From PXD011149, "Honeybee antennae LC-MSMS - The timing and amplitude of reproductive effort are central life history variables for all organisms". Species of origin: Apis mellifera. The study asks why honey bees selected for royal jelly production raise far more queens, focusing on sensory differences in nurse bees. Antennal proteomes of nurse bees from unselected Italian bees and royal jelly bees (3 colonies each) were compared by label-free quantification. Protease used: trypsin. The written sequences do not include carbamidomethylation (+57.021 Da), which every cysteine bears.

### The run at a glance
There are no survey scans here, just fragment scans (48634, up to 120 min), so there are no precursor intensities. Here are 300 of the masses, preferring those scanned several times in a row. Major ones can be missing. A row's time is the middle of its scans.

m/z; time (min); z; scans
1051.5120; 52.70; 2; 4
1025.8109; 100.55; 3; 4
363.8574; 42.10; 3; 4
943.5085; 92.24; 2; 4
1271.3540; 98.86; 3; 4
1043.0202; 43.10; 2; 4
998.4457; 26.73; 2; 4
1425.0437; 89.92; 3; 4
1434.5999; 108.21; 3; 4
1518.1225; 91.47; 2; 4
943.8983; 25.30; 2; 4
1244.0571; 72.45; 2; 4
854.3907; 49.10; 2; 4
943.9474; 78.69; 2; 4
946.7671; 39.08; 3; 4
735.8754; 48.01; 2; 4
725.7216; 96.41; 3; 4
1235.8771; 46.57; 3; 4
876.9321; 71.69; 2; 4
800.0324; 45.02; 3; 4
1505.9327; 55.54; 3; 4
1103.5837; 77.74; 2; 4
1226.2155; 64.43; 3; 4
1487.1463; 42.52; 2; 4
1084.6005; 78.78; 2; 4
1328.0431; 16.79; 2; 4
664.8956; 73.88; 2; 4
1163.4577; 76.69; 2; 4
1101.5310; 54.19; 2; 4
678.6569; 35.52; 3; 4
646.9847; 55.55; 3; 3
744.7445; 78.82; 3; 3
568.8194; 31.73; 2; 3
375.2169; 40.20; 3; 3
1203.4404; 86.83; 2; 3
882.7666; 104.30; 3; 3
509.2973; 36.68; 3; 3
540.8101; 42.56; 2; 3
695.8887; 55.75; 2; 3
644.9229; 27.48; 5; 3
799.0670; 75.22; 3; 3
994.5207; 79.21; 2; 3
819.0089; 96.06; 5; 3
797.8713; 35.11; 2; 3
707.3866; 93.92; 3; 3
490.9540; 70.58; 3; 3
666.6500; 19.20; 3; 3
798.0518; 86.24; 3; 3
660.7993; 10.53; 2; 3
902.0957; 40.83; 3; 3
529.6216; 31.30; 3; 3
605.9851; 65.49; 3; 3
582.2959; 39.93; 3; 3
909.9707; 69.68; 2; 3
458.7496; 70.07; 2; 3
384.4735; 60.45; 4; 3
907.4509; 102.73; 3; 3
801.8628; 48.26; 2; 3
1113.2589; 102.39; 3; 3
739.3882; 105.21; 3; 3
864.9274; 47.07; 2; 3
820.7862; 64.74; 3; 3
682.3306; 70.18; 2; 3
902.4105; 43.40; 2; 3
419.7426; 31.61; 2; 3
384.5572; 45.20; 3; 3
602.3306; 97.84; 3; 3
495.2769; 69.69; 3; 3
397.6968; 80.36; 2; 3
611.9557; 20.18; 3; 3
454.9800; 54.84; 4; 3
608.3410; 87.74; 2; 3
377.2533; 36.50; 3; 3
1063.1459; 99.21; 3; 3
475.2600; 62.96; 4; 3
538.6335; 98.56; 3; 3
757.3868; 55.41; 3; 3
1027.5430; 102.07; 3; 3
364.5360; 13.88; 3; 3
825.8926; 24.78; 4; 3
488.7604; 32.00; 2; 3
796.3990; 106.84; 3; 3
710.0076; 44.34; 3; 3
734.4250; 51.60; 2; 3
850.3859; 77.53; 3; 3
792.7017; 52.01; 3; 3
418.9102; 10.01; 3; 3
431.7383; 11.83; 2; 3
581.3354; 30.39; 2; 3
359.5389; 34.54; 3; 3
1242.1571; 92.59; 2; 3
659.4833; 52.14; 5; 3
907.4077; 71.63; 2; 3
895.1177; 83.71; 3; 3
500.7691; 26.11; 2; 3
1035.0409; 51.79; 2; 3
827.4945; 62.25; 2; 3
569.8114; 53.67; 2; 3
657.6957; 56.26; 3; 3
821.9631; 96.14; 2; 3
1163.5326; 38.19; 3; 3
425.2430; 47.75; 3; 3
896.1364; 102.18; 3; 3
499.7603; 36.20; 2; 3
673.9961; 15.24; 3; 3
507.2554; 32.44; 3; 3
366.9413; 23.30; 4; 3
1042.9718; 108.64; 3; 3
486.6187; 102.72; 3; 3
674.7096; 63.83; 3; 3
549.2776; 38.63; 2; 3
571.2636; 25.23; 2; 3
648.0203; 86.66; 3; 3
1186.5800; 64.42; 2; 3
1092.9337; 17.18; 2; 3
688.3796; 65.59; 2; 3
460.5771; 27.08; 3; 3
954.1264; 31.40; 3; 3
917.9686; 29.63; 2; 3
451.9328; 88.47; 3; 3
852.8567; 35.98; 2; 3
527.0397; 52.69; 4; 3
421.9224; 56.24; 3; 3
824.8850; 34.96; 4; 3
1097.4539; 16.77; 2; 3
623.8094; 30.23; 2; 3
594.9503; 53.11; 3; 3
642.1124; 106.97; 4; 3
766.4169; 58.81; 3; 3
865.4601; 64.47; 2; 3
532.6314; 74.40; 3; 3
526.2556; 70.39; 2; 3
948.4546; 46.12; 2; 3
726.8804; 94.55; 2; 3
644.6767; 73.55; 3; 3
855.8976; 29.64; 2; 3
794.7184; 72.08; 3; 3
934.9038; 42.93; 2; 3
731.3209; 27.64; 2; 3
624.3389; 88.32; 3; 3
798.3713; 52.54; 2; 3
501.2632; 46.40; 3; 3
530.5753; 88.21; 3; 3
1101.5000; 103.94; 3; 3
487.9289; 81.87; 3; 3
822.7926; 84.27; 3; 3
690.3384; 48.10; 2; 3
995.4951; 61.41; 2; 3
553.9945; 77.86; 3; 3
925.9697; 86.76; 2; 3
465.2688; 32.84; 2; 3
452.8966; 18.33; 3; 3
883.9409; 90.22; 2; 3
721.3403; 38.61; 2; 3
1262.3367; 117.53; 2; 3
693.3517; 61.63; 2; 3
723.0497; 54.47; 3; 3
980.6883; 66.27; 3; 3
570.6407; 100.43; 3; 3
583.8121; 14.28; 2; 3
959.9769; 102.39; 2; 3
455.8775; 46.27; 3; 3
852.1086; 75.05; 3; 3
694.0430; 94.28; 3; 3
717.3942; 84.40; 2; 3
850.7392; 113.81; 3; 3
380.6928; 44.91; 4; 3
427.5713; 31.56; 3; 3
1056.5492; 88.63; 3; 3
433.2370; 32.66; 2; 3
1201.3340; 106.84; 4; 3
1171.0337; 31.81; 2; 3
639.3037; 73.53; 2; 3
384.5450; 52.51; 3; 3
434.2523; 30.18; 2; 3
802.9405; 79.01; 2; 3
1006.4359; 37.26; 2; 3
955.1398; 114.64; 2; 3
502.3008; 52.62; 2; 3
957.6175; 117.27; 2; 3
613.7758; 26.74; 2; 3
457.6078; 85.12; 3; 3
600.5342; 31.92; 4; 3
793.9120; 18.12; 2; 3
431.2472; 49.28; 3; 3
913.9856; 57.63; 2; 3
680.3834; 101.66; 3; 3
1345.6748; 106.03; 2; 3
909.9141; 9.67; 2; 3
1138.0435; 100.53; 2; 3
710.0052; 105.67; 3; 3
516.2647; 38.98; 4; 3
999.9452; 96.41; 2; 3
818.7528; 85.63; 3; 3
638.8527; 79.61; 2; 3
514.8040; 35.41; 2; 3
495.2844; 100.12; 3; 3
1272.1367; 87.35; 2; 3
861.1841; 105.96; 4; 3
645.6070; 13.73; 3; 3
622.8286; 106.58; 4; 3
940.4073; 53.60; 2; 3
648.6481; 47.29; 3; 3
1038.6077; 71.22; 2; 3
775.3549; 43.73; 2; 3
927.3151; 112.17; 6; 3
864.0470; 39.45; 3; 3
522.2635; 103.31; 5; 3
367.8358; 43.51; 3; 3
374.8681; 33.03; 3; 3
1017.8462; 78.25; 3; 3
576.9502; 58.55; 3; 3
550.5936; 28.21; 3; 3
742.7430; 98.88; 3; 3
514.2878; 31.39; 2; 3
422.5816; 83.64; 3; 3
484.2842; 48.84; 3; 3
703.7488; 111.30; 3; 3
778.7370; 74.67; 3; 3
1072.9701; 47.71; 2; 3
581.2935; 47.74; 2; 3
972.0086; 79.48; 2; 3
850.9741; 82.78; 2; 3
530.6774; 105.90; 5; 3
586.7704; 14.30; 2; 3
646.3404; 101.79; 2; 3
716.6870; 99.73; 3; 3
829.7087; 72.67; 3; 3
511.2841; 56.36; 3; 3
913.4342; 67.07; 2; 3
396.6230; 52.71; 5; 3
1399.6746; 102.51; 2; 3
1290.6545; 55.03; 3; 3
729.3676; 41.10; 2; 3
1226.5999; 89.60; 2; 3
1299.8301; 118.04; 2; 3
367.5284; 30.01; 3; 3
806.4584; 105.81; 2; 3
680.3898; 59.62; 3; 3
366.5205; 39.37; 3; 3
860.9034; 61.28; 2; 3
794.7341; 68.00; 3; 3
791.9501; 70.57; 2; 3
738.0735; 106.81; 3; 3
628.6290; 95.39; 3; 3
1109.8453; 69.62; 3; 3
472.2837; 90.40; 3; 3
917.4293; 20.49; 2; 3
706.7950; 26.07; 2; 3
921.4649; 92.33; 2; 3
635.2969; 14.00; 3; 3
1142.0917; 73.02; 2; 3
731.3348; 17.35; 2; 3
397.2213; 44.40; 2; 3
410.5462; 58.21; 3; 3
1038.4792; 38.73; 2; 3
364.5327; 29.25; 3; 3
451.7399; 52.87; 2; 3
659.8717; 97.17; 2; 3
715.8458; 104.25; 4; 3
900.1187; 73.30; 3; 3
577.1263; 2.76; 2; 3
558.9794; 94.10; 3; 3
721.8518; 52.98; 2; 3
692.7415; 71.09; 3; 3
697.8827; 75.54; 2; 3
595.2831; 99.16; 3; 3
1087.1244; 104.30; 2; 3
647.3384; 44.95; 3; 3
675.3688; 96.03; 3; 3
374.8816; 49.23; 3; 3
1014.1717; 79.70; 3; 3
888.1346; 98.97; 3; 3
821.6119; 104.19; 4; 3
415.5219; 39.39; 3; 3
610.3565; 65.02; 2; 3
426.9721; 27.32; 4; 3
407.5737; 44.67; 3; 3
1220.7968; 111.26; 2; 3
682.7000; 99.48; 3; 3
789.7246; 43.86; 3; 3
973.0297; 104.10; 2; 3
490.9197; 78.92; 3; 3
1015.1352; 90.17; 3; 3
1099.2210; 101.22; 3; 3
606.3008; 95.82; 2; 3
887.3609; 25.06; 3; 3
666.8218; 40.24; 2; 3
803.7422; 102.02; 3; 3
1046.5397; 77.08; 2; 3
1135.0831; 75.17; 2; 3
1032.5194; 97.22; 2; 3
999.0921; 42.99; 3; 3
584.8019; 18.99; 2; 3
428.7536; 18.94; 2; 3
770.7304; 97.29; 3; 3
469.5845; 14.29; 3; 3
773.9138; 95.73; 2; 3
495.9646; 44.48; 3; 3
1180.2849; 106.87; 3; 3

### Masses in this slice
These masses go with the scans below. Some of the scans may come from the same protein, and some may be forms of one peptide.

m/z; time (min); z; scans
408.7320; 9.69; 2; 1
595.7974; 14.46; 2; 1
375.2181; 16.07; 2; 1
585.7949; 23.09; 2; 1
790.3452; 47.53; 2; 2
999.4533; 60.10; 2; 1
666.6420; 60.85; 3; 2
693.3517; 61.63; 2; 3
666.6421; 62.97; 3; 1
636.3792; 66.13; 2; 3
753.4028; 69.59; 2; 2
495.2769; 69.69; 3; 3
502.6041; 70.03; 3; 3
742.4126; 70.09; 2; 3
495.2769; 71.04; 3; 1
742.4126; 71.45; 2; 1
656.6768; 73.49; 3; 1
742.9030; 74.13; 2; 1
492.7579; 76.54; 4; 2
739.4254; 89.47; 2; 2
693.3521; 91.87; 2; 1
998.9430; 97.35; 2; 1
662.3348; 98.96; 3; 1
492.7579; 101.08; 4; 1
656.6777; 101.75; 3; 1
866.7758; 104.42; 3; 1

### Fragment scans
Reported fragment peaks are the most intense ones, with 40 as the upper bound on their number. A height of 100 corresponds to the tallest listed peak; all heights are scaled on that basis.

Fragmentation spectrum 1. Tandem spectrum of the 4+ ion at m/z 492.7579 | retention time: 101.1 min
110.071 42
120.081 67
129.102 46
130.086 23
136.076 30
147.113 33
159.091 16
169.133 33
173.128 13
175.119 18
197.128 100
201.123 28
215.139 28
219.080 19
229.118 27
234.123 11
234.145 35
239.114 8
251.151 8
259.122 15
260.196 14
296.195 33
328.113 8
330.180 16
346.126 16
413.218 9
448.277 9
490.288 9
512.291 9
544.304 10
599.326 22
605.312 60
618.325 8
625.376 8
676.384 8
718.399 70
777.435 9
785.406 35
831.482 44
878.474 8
Best candidate: ELLDMLHTHTTLDTLSK - 90%
Peak annotations: Imm-H at 110.071 | y_1-18 at 129.102 | y_1-17 at 130.086 | y_1 at 147.113 | a_2 at 215.139 | y_2 at 234.145 | y_4 at 448.277 | y_11-18^2 at 618.325 | y_6 at 676.384 | y_7 at 777.435
Probable second peptide in the scan: FSIPVVLLDETLK (3+, m/z 491.96): y_2 at 260.196 | y_4 at 490.288 | y_5 at 605.312 | y_6 at 718.399 | y_7 at 831.482

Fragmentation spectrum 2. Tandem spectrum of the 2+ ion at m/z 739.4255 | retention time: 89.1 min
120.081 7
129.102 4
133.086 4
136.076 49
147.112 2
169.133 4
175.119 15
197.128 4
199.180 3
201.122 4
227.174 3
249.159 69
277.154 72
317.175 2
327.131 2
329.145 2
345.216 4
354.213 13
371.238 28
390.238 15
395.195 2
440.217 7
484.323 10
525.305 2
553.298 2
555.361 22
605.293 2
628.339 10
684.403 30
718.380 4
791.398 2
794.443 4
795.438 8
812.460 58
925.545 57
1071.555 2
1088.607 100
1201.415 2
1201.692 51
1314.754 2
Best candidate: YLIYLQEALPVR - 99%
Peak annotations: Imm-Y at 136.076 | internal PV-28 at 169.133 | y_1 at 175.119 | internal PV at 197.128 | internal LI-28 at 199.180 | internal LI at 227.174 | a_2 at 249.159 | b_2 at 277.154 | internal QEA at 329.145 | y_3-17 at 354.213 | y_3 at 371.238 | b_3 at 390.238 | y_4 at 484.323 | a_4 at 525.305 | b_4 at 553.298 | y_5 at 555.361 | y_6 at 684.403 | b_6 at 794.443 | y_7-17 at 795.438 | y_7 at 812.460 | y_8 at 925.545 | y_9 at 1088.607 | y_10 at 1201.692

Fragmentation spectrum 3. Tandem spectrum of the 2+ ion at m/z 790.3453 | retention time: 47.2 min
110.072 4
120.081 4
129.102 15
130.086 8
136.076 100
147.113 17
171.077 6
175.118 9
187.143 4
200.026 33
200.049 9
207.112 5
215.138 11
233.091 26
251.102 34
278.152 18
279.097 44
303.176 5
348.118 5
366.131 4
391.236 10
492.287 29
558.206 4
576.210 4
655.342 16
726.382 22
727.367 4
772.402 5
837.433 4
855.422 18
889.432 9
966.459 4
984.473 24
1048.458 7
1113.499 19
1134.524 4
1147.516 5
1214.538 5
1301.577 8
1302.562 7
Best candidate: YDSTEEEAYTLMK - 99%
Peak annotations: y_1-18 at 129.102 | y_1-17 at 130.086 | Imm-Y at 136.076 | y_1 at 147.113 | internal TL-28 at 187.143 | internal TL at 215.138 | a_2 at 251.102 | y_2 at 278.152 | b_2 at 279.097 | b_3-18 at 348.118 | b_3 at 366.131 | y_3 at 391.236 | y_4 at 492.287 | y_5 at 655.342 | y_6 at 726.382 | y_7-18 at 837.433 | y_7 at 855.422 | y_8-18 at 966.459 | y_8 at 984.473 | y_9 at 1113.499 | y_10 at 1214.538 | y_11 at 1301.577 | b_11 at 1302.562

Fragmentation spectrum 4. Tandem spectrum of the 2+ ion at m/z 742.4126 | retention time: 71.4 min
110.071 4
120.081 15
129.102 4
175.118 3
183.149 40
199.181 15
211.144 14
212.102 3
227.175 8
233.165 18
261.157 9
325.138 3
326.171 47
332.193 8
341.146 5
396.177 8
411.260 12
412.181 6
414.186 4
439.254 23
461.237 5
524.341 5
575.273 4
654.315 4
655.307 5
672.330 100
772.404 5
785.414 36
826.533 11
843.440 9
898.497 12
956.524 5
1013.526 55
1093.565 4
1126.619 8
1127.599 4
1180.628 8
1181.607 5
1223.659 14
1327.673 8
Best candidate: FIPIDILPNEAGGK - 99%
Peak annotations: Imm-F at 120.081 | y_1-18 at 129.102 | internal IP-28 at 183.149 | internal IL-28 at 199.181 | internal IP at 211.144 | internal PN at 212.102 | internal IL at 227.175 | a_2 at 233.165 | b_2 at 261.157 | internal PID at 326.171 | y_4 at 332.193 | internal PNE at 341.146 | internal PNEA at 412.181 | internal IPID at 439.254 | y_5 at 461.237 | y_6 at 575.273 | y_7-18 at 654.315 | y_7-17 at 655.307 | y_7 at 672.330 | y_8 at 785.414 | y_9 at 898.497 | y_10 at 1013.526 | y_11 at 1126.619 | b_11 at 1223.659

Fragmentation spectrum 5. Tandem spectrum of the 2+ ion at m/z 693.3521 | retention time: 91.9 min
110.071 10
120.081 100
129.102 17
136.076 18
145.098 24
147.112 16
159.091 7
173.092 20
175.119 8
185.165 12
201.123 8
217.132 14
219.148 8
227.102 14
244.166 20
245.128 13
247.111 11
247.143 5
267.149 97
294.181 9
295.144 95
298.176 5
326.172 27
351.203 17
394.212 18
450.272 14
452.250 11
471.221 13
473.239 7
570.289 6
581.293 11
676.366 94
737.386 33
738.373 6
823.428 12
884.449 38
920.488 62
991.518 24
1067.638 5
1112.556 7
Best candidate: TATDLFGVEGTFK - 99%
Peak annotations: Imm-F at 120.081 | y_1-18 at 129.102 | a_2 at 145.098 | y_1 at 147.112 | b_2 at 173.092 | y_2 at 294.181 | y_4 at 452.250 | y_5 at 581.293 | y_7 at 737.386 | y_8 at 884.449 | y_10 at 1112.556

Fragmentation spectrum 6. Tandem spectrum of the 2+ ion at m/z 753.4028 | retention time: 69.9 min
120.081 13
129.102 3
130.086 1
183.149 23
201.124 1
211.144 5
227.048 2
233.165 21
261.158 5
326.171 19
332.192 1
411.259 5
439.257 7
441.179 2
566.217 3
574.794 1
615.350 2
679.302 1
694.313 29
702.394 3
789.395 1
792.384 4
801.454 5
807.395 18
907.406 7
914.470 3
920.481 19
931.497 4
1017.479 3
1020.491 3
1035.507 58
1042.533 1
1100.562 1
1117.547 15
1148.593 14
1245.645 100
Compared with scan 4, the neutral mass is about 21.98 Da heavier. The peaks in common include that scan's b_2 and y_4. Shifted by that mass: scan 4's b_11 to 1245.645, y_7 to 694.313, y_8 to 807.395, y_9 to 920.481, y_10 to 1035.507.
Best candidate: FIPIDILPNEAGGK with a sodium ion in place of a proton (+21.982 Da) (unlocalised) - 90%
Peak annotations: Imm-F at 120.081 | y_1-18 at 129.102 | y_1-17 at 130.086 | internal IP-28 at 183.149 | internal IP at 211.144 | a_2 at 233.165 | b_2 at 261.158 | internal PID at 326.171 | y_4 at 332.192 | internal IPID at 439.257 | y_11^2 at 574.794 | y_7 at 694.313 | y_8 at 807.395 | y_9 at 920.481 | y_10 at 1035.507 | y_11 at 1148.593 | b_11 at 1245.645

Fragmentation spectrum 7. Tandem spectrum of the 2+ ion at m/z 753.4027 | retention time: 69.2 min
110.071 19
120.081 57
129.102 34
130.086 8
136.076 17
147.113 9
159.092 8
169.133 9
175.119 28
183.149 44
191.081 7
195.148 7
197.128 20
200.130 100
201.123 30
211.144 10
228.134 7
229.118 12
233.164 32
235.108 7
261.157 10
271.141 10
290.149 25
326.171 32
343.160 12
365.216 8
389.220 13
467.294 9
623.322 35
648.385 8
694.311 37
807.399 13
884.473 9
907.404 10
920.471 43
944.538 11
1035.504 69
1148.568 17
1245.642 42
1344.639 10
The same precursor as scan 6. Shared peaks include that scan's b_2, b_11, y_7, y_8, y_9 and y_10.
Best candidate: FIPIDILPNEAGGK + a sodium ion in place of a proton (+21.982 Da) (site open) - 90%
Peak annotations: Imm-F at 120.081 | y_1-18 at 129.102 | y_1-17 at 130.086 | y_1 at 147.113 | a_2 at 233.164 | b_2 at 261.157 | internal PID at 326.171 | y_12^2 at 623.322 | y_7 at 694.311 | y_8 at 807.399 | y_9 at 920.471 | y_10 at 1035.504 | b_11 at 1245.642

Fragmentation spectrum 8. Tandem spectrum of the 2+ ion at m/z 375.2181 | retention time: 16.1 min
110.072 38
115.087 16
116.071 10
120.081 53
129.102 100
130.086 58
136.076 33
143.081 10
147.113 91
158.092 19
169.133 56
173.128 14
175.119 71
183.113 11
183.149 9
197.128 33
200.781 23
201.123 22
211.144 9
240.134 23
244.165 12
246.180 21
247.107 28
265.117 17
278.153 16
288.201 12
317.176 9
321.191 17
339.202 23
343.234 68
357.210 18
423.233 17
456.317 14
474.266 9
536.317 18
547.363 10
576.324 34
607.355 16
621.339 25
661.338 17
Best candidate: AAALFTR - 85%
Peak annotations: a_2 at 115.087 | Imm-F at 120.081 | b_2 at 143.081 | y_1-17 at 158.092 | y_1 at 175.119 | y_3 at 423.233 | b_5 at 474.266 | y_4 at 536.317 | y_5 at 607.355

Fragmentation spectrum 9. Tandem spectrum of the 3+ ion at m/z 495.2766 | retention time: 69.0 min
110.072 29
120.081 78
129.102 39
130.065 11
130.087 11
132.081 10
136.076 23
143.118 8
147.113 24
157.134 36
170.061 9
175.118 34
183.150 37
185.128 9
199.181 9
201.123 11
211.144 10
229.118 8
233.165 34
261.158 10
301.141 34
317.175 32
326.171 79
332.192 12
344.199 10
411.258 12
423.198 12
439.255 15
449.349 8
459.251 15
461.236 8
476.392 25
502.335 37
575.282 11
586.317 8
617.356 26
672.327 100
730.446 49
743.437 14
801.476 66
Same neutral mass as scan 4, at another charge, but 2 min earlier. The peaks in common include scan 4's b_2, y_4, y_5, y_6 and y_7.
Best candidate: FIPIDILPNEAGGK - 99%
Peak annotations: Imm-F at 120.081 | y_1-18 at 129.102 | y_1-17 at 130.087 | y_1 at 147.113 | a_2 at 233.165 | b_2 at 261.158 | internal PID at 326.171 | y_4 at 332.192 | internal IPID at 439.255 | y_5 at 461.236 | y_6 at 575.282 | b_5 at 586.317 | y_7 at 672.327

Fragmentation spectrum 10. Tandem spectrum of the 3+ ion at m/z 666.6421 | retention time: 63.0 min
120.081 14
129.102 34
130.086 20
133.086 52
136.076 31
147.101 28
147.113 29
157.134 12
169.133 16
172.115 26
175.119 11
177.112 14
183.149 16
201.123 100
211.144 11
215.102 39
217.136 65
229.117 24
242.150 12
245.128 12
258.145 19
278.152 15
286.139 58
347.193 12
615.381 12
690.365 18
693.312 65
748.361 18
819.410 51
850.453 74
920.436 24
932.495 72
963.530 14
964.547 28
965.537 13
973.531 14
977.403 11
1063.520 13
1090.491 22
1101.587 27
Best candidate: MLEENRDWFIQEEMK - 90%
Peak annotations: Imm-F at 120.081 | y_1-18 at 129.102 | y_1-17 at 130.086 | y_1 at 147.113 | a_2 at 217.136 | b_2 at 245.128 | y_2 at 278.152 | y_11^2 at 748.361

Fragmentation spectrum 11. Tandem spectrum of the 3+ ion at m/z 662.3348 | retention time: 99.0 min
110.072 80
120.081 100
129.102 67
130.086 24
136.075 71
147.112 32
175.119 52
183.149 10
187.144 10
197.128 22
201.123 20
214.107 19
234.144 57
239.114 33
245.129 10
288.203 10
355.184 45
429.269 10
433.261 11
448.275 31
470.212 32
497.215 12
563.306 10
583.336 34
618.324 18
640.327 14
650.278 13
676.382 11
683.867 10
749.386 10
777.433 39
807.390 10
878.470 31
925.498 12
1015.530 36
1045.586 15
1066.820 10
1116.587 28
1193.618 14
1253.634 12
Best candidate: ELLDM[Oxidation]LHTHTTLDTLSK at M+1 - 90%
Peak annotations: Imm-H at 110.072 | y_1-18 at 129.102 | y_1-17 at 130.086 | y_1 at 147.112 | y_2 at 234.144 | y_4 at 448.275 | y_5 at 563.306 | y_11-18^2 at 618.324 | y_6 at 676.382 | y_12^2 at 683.867 | y_7 at 777.433 | y_9 at 1015.530 | y_10 at 1116.587 | y_11 at 1253.634

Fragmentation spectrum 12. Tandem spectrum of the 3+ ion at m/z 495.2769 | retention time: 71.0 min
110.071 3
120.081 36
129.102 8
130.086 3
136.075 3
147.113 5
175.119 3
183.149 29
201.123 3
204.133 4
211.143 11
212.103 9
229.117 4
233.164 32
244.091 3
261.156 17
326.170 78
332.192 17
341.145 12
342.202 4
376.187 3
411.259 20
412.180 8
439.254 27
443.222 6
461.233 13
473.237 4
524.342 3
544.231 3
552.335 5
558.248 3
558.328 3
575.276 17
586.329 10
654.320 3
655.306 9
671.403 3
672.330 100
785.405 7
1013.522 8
Same precursor as scan 9, but 2 min later. The peaks in common include that scan's b_2, y_1, y_4, y_5, y_6 and y_7.
Best candidate: FIPIDILPNEAGGK - 99%
Peak annotations: Imm-F at 120.081 | y_1-18 at 129.102 | y_1-17 at 130.086 | y_1 at 147.113 | internal IP-28 at 183.149 | internal ID-28 at 201.123 | y_2 at 204.133 | internal IP at 211.143 | internal PN at 212.103 | internal ID at 229.117 | a_2 at 233.164 | internal NE at 244.091 | b_2 at 261.156 | internal PID at 326.170 | y_4 at 332.192 | internal PNE at 341.145 | internal IDI at 342.202 | internal PNEA at 412.180 | internal IPID at 439.254 | y_5-18 at 443.222 | y_5 at 461.233 | internal PIDIL at 552.335 | y_6-17 at 558.248 | y_6 at 575.276 | y_7-18 at 654.320 | y_7-17 at 655.306 | y_7 at 672.330 | y_8 at 785.405 | y_10 at 1013.522

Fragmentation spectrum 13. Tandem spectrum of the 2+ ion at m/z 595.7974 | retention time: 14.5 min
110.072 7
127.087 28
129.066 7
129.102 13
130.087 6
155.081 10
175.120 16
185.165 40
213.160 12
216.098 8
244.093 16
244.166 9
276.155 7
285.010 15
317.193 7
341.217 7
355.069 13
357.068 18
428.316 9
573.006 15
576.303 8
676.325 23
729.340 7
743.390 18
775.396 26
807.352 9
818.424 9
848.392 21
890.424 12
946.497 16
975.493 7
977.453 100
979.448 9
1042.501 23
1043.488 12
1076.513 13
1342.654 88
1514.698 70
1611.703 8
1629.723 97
Best candidate: TNDQEITIEK - 60%
Peak annotations: y_1-18 at 129.102 | y_1-17 at 130.087 | b_2 at 216.098 | y_2 at 276.155 | y_8 at 975.493

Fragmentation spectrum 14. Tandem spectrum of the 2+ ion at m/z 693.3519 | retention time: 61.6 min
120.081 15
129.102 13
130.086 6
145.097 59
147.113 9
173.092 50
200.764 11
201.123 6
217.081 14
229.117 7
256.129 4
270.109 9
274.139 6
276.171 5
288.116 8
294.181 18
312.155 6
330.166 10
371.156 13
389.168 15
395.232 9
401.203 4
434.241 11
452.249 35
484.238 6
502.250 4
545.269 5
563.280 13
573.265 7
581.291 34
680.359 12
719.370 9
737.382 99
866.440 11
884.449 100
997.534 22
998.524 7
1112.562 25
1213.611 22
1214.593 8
The same precursor as scan 5, but 30 min earlier. Recurring here: scan 5's b_2, y_1, y_2, y_4, y_5, y_7, y_8 and y_10.
Best candidate: TATDLFGVEGTFK - 99%
Peak annotations: Imm-F at 120.081 | y_1-18 at 129.102 | y_1-17 at 130.086 | a_2 at 145.097 | y_1 at 147.113 | b_2 at 173.092 | internal DL-28 at 201.123 | internal TD at 217.081 | internal DL at 229.117 | b_3-18 at 256.129 | internal ATD-18 at 270.109 | b_3 at 274.139 | y_2-18 at 276.171 | internal ATD at 288.116 | y_2 at 294.181 | internal TDL-18 at 312.155 | internal TDL at 330.166 | b_4-18 at 371.156 | b_4 at 389.168 | y_3 at 395.232 | internal ATDL at 401.203 | y_4-18 at 434.241 | y_4 at 452.249 | b_5-18 at 484.238 | b_5 at 502.250 | y_5-18 at 563.280 | y_5 at 581.291 | y_6 at 680.359 | y_7-18 at 719.370 | y_7 at 737.382 | y_8-18 at 866.440 | y_8 at 884.449 | y_9 at 997.534 | y_10 at 1112.562 | y_11 at 1213.611

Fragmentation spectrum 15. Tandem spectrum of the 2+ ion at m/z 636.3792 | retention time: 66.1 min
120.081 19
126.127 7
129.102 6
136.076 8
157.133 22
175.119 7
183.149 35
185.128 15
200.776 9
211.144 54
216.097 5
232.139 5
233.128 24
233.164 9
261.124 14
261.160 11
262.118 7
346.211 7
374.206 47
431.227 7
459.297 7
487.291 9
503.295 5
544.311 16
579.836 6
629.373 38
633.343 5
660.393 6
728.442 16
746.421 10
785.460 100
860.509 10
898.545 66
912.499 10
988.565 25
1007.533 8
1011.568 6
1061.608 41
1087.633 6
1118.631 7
Best candidate: AIVGASLTDILAK - 90%
Peak annotations: y_1-18 at 129.102 | a_2 at 157.133 | b_2 at 185.128 | y_6 at 660.393 | y_8 at 860.509 | y_10 at 988.565 | y_11 at 1087.633

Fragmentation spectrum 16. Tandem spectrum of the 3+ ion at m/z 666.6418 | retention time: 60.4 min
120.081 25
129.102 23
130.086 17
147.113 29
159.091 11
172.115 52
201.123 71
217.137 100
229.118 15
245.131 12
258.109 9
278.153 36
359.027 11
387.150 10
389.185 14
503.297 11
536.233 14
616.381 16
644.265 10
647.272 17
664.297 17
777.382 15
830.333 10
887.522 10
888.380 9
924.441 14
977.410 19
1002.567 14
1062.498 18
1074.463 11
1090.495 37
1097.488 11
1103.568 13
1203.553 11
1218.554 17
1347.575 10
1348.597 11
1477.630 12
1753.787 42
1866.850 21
The same precursor as scan 10, but 3 min earlier. Shared peaks include that scan's b_2, y_1 and y_2.
Best candidate: MLEENRDWFIQEEMK - 99%
Peak annotations: Imm-F at 120.081 | y_1-18 at 129.102 | y_1-17 at 130.086 | y_1 at 147.113 | Imm-W at 159.091 | a_2 at 217.137 | b_2 at 245.131 | internal QE at 258.109 | y_2 at 278.153 | internal QEE at 387.150 | y_3-18 at 389.185 | y_4 at 536.233 | y_5-17 at 647.272 | y_5 at 664.297 | y_6 at 777.382 | b_7 at 888.380 | y_7 at 924.441 | b_8 at 1074.463 | y_13 at 1753.787 | y_14 at 1866.850

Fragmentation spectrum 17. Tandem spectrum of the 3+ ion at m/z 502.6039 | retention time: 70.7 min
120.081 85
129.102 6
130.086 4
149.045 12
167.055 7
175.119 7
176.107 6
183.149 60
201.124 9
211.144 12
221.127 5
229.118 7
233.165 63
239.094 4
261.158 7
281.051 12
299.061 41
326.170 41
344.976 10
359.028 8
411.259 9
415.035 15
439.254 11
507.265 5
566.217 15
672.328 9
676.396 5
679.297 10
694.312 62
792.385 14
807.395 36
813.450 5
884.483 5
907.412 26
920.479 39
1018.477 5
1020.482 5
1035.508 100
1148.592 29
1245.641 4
Same neutral mass as scan 7, at another charge. Recurring here: that scan's b_2, b_11, y_7, y_8, y_9 and y_10.
Best candidate: FIPIDILPNEAGGK with a sodium ion in place of a proton (+21.982 Da); the site is not settled - 90%
Peak annotations: Imm-F at 120.081 | y_1-18 at 129.102 | y_1-17 at 130.086 | internal IP-28 at 183.149 | internal ID-28 at 201.124 | internal IP at 211.144 | internal ID at 229.118 | a_2 at 233.165 | b_2 at 261.158 | internal PID at 326.170 | internal IPID at 439.254 | y_7 at 694.312 | y_8 at 807.395 | y_9 at 920.479 | y_10-17 at 1018.477 | y_10 at 1035.508 | y_11 at 1148.592 | b_11 at 1245.641

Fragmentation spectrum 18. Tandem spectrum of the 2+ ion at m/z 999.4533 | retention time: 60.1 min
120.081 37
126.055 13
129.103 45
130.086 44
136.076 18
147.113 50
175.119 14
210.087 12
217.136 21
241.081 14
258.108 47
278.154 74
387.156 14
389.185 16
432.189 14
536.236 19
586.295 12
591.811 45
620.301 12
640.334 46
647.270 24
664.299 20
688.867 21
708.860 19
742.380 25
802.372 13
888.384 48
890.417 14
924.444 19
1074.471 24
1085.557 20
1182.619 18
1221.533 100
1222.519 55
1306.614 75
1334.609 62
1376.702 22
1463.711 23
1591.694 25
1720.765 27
Same neutral mass as scan 16, at another charge and at about the same time. The peaks in common include that scan's b_7, b_8, y_1, y_2, y_4, y_5 and y_7.
Best candidate: MLEENRDWFIQEEMK - 90%
Peak annotations: Imm-F at 120.081 | y_1-18 at 129.103 | y_1-17 at 130.086 | y_1 at 147.113 | a_2 at 217.136 | internal QE at 258.108 | y_2 at 278.154 | y_3-18 at 389.185 | y_4 at 536.236 | y_5-17 at 647.270 | y_5 at 664.299 | b_7 at 888.384 | y_7 at 924.444 | b_8 at 1074.471 | b_9 at 1221.533 | a_10 at 1306.614 | b_10 at 1334.609 | b_12 at 1591.694 | b_13 at 1720.765

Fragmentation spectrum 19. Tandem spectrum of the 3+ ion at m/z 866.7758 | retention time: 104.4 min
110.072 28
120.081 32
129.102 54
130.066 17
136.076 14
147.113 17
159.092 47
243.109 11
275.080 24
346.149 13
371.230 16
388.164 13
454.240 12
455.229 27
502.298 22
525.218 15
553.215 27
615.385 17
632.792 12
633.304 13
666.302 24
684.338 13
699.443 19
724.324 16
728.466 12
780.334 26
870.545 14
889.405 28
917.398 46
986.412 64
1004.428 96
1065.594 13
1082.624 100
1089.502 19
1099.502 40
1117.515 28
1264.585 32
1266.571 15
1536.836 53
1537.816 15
Best candidate: not identified

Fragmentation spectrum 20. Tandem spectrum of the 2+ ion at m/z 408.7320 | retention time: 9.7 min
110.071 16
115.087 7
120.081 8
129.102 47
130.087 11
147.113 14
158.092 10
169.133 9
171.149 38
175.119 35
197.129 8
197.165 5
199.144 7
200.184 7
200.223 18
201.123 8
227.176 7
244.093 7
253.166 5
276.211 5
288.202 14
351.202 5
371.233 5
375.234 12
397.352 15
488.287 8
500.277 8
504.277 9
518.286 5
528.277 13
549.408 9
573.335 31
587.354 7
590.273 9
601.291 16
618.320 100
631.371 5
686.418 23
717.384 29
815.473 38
Best candidate: VVNESLR - 99%
Peak annotations: y_1-17 at 158.092 | a_2 at 171.149 | y_1 at 175.119 | b_2 at 199.144 | internal SL at 201.123 | internal NE at 244.093 | y_2 at 288.202 | y_3 at 375.234 | y_4 at 504.277 | y_5-17 at 601.291 | y_5 at 618.320 | y_6 at 717.384

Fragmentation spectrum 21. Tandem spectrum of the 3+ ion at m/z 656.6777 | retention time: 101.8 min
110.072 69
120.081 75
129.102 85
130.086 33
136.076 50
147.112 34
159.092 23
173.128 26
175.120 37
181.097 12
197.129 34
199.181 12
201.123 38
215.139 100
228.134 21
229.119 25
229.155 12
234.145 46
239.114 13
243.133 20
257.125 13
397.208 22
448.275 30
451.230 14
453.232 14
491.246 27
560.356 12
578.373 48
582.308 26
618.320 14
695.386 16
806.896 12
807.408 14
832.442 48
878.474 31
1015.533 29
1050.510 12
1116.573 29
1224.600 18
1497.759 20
The same neutral mass as scan 1, in a different charge state. Recurring here: scan 1's y_1, y_2 and y_4.
Best candidate: ELLDMLHTHTTLDTLSK - 99%
Peak annotations: Imm-H at 110.072 | y_1-18 at 129.102 | y_1-17 at 130.086 | y_1 at 147.112 | a_2 at 215.139 | y_2 at 234.145 | b_2 at 243.133 | y_4 at 448.275 | b_4-18 at 453.232 | y_11-18^2 at 618.320 | y_14^2 at 806.896 | y_8 at 878.474 | y_9 at 1015.533 | y_10 at 1116.573 | y_13 at 1497.759

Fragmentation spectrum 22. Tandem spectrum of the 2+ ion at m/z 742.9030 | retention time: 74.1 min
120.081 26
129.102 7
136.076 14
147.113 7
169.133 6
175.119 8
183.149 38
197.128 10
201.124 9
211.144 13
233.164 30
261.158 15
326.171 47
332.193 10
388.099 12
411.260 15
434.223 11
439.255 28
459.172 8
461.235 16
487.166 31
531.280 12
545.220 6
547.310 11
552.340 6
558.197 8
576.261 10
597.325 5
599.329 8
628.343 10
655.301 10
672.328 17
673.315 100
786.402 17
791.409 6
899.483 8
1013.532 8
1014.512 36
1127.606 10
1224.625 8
Compared with scan 4, the neutral mass is about 0.98 Da heavier. Shared peaks include scan 4's b_2, y_4 and y_5. Moved by the same mass: scan 4's y_6 to 576.261, y_7 to 673.315, y_8 to 786.402, y_9 to 899.483, y_10 to 1014.512.
Best candidate: FIPIDILPN[Deamidated]EAGGK - 99%
Peak annotations: Imm-F at 120.081 | y_1-18 at 129.102 | y_1 at 147.113 | internal IP-28 at 183.149 | internal IP at 211.144 | a_2 at 233.164 | b_2 at 261.158 | internal PID at 326.171 | y_4 at 332.193 | internal IPID at 439.255 | y_5 at 461.235 | internal PIDIL at 552.340 | y_6 at 576.261 | y_7-18 at 655.301 | y_7 at 673.315 | y_8 at 786.402 | y_9 at 899.483 | y_10 at 1014.512 | y_11 at 1127.606

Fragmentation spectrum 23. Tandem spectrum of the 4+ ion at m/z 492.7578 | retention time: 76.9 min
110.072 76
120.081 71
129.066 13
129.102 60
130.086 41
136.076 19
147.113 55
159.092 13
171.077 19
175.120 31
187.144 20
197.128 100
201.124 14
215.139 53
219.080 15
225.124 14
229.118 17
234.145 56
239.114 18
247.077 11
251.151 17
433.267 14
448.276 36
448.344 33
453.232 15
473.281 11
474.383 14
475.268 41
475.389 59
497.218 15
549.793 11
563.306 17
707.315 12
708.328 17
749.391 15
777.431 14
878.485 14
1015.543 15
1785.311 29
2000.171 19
Same precursor as scan 1, but 24 min earlier. Recurring here: that scan's y_1, y_2, y_4 and y_7.
Best candidate: ELLDMLHTHTTLDTLSK - 99%
Peak annotations: Imm-H at 110.072 | y_1-18 at 129.102 | y_1-17 at 130.086 | y_1 at 147.113 | a_2 at 215.139 | b_2-18 at 225.124 | y_2 at 234.145 | y_4 at 448.276 | b_4-18 at 453.232 | internal DMLH at 497.218 | y_10-18^2 at 549.793 | y_5 at 563.306 | y_13^2 at 749.391 | y_7 at 777.431 | y_8 at 878.485 | y_9 at 1015.543

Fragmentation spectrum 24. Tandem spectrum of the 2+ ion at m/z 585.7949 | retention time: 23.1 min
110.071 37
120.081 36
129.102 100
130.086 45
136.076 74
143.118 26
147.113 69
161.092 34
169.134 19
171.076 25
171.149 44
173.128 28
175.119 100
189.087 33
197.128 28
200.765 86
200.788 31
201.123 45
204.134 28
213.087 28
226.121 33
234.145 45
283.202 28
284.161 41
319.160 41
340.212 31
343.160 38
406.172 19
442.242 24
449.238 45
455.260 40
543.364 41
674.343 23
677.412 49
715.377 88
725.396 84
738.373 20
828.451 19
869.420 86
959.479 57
Best candidate: TSLMNQYVSK - 99%
Peak annotations: y_1-18 at 129.102 | y_1-17 at 130.086 | Imm-Y at 136.076 | y_1 at 147.113 | a_2 at 161.092 | b_2-18 at 171.076 | b_2 at 189.087 | y_2 at 234.145 | b_3-18 at 284.161 | internal NQY at 406.172 | y_6 at 738.373 | y_7 at 869.420

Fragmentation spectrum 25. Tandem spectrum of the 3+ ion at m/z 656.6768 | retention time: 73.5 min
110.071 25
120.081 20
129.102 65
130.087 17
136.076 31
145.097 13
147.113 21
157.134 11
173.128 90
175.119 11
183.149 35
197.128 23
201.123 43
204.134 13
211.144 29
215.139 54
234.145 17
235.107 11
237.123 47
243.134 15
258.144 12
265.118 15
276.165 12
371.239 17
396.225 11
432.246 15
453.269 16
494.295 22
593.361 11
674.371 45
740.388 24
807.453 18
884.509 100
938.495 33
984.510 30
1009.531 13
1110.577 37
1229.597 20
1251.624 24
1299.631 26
Same precursor as scan 21, but 28 min earlier. Recurring here: scan 21's b_2, y_1 and y_2.
Best candidate: ELLDMLHTHTTLDTLSK - 60%
Peak annotations: Imm-H at 110.071 | y_1-18 at 129.102 | y_1-17 at 130.087 | y_1 at 147.113 | a_2 at 215.139 | y_2 at 234.145 | b_2 at 243.134 | y_13-18^2 at 740.388 | parent^2 at 984.510

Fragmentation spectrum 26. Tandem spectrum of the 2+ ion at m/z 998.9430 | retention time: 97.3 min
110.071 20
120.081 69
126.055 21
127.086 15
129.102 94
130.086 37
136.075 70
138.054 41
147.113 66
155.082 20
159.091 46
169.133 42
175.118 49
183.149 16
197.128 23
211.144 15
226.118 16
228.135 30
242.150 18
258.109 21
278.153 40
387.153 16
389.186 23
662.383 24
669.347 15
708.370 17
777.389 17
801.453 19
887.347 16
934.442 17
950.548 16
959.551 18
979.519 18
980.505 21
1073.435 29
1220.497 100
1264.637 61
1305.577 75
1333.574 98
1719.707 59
Best candidate: M[Oxidation]LEEN[Ammonia-loss]RDWFIQEEMK - 35%
Peak annotations: Imm-F at 120.081 | y_1-18 at 129.102 | y_1-17 at 130.086 | y_1 at 147.113 | Imm-W at 159.091 | b_2-64 at 197.128 | internal IQ at 242.150 | internal QE at 258.109 | y_2 at 278.153 | internal QEE at 387.153 | y_3-18 at 389.186 | y_6 at 777.389 | b_7 at 887.347 | b_8 at 1073.435 | b_9 at 1220.497 | b_10 at 1333.574 | b_13 at 1719.707

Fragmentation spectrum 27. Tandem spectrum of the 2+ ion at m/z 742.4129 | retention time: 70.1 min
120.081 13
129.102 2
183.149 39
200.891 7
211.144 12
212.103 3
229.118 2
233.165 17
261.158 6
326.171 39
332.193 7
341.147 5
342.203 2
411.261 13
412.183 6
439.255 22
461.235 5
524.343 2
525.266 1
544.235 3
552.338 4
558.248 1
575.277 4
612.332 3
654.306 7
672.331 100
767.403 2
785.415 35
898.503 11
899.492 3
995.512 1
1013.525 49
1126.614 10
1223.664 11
Same precursor as scan 4. The peaks in common include scan 4's y_4, y_5, y_6, y_7, y_8, y_9, y_10 and y_11.
Best candidate: FIPIDILPNEAGGK - 99%
Peak annotations: Imm-F at 120.081 | y_1-18 at 129.102 | internal IP-28 at 183.149 | internal IP at 211.144 | internal PN at 212.103 | internal ID at 229.118 | a_2 at 233.165 | b_2 at 261.158 | internal PID at 326.171 | y_4 at 332.193 | internal PNE at 341.147 | internal IDI at 342.203 | internal PNEA at 412.183 | internal IPID at 439.255 | y_5 at 461.235 | internal PIDIL at 552.338 | y_6-17 at 558.248 | y_6 at 575.277 | y_12^2 at 612.332 | y_7 at 672.331 | y_8-18 at 767.403 | y_8 at 785.415 | y_9 at 898.503 | y_10-18 at 995.512 | y_10 at 1013.525 | y_11 at 1126.614 | b_11 at 1223.664

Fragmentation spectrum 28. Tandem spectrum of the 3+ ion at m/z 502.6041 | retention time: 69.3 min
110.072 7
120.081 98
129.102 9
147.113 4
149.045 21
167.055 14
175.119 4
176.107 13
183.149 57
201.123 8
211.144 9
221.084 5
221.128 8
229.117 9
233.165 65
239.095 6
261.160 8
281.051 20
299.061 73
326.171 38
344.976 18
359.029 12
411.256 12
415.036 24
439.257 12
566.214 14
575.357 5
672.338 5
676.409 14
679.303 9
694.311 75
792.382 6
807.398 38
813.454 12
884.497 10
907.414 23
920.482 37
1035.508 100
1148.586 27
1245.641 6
The same neutral mass as scan 7, at another charge and at about the same time. Shared peaks include scan 7's b_2, b_11, y_1, y_7, y_8, y_9 and y_10.
Best candidate: FIPIDILPNEAGGK, carrying a sodium ion in place of a proton (+21.982 Da) at an undetermined site - 90%
Peak annotations: Imm-F at 120.081 | y_1-18 at 129.102 | y_1 at 147.113 | internal IP-28 at 183.149 | internal ID-28 at 201.123 | internal IP at 211.144 | internal ID at 229.117 | a_2 at 233.165 | b_2 at 261.160 | internal PID at 326.171 | internal IPID at 439.257 | y_7 at 694.311 | y_8 at 807.398 | y_9 at 920.482 | y_10 at 1035.508 | y_11 at 1148.586 | b_11 at 1245.641

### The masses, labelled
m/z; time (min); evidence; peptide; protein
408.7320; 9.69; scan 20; VVNESLR; Uncharacterized protein LOC413056 (A0A7M7MY60)
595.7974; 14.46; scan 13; TNDQEITIEK (uncertain); Uncharacterized protein LOC551485 isoform X1 (A0A7M7L072), if the peptide is right
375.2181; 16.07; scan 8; AAALFTR; Proteasome subunit beta (A0A7M7R442)
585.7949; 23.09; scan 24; TSLMNQYVSK; Ras-related protein Rab-7a (A0A7M7LKD3)
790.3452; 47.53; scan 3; YDSTEEEAYTLMK; Proteasome subunit beta (A0A7M7R442)
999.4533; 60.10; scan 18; MLEENRDWFIQEEMK; Uncharacterized protein LOC413056 (A0A7M7MY60)
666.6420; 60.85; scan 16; MLEENRDWFIQEEMK; Uncharacterized protein LOC413056 (A0A7M7MY60)
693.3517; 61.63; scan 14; TATDLFGVEGTFK; Uncharacterized protein LOC413056 (A0A7M7MY60)
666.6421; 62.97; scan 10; MLEENRDWFIQEEMK; Uncharacterized protein LOC413056 (A0A7M7MY60)
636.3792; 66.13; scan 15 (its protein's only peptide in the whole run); AIVGASLTDILAK; Large ribosomal subunit protein eL24 (A0A7M7G6U3) (rests on one peptide)
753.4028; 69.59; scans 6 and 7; FIPIDILPNEAGGK with a sodium ion in place of a proton (+21.982 Da); the site is not settled; Uncharacterized protein LOC413056 (A0A7M7MY60)
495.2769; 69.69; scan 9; FIPIDILPNEAGGK; Uncharacterized protein LOC413056 (A0A7M7MY60)
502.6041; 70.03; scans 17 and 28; FIPIDILPNEAGGK, carrying a sodium ion in place of a proton (+21.982 Da) at an undetermined site; Uncharacterized protein LOC413056 (A0A7M7MY60)
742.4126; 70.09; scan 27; FIPIDILPNEAGGK; Uncharacterized protein LOC413056 (A0A7M7MY60)
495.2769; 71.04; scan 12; FIPIDILPNEAGGK; Uncharacterized protein LOC413056 (A0A7M7MY60)
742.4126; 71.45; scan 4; FIPIDILPNEAGGK; Uncharacterized protein LOC413056 (A0A7M7MY60)
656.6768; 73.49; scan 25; ELLDMLHTHTTLDTLSK (uncertain); Uncharacterized protein LOC413056 (A0A7M7MY60), if the peptide is right
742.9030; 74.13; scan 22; FIPIDILPN[Deamidated]EAGGK; Uncharacterized protein LOC413056 (A0A7M7MY60)
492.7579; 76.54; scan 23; ELLDMLHTHTTLDTLSK; Uncharacterized protein LOC413056 (A0A7M7MY60)
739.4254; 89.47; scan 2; YLIYLQEALPVR; Uncharacterized protein LOC413056 (A0A7M7MY60)
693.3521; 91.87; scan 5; TATDLFGVEGTFK; Uncharacterized protein LOC413056 (A0A7M7MY60)
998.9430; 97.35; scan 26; M[Oxidation]LEEN[Ammonia-loss]RDWFIQEEMK (only a guess); Uncharacterized protein LOC413056 (A0A7M7MY60), if the peptide is right
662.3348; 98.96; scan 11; ELLDM[Oxidation]LHTHTTLDTLSK at M+1; Uncharacterized protein LOC413056 (A0A7M7MY60)
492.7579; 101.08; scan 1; ELLDMLHTHTTLDTLSK; Uncharacterized protein LOC413056 (A0A7M7MY60)
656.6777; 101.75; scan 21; ELLDMLHTHTTLDTLSK; Uncharacterized protein LOC413056 (A0A7M7MY60)
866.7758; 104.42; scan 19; not assigned; -

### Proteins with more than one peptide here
- Scans 1, 2, 4, 5, 6, 7, 9, 10, 11, 12, 14, 16, 17, 18, 20, 21, 22, 23, 27 and 28: 6 peptides of Uncharacterized protein LOC413056 (LOC413056, A0A7M7MY60). These scans cover residues 591-602, 629-659, 673-694 and 700-712 of its 717 residues. Scans 25 and 26 may belong here too.
- Scans 3 and 8: 2 peptides of Proteasome subunit beta (409978, A0A7M7R442). These scans cover residues 79-85 and 149-161 of its 207 residues.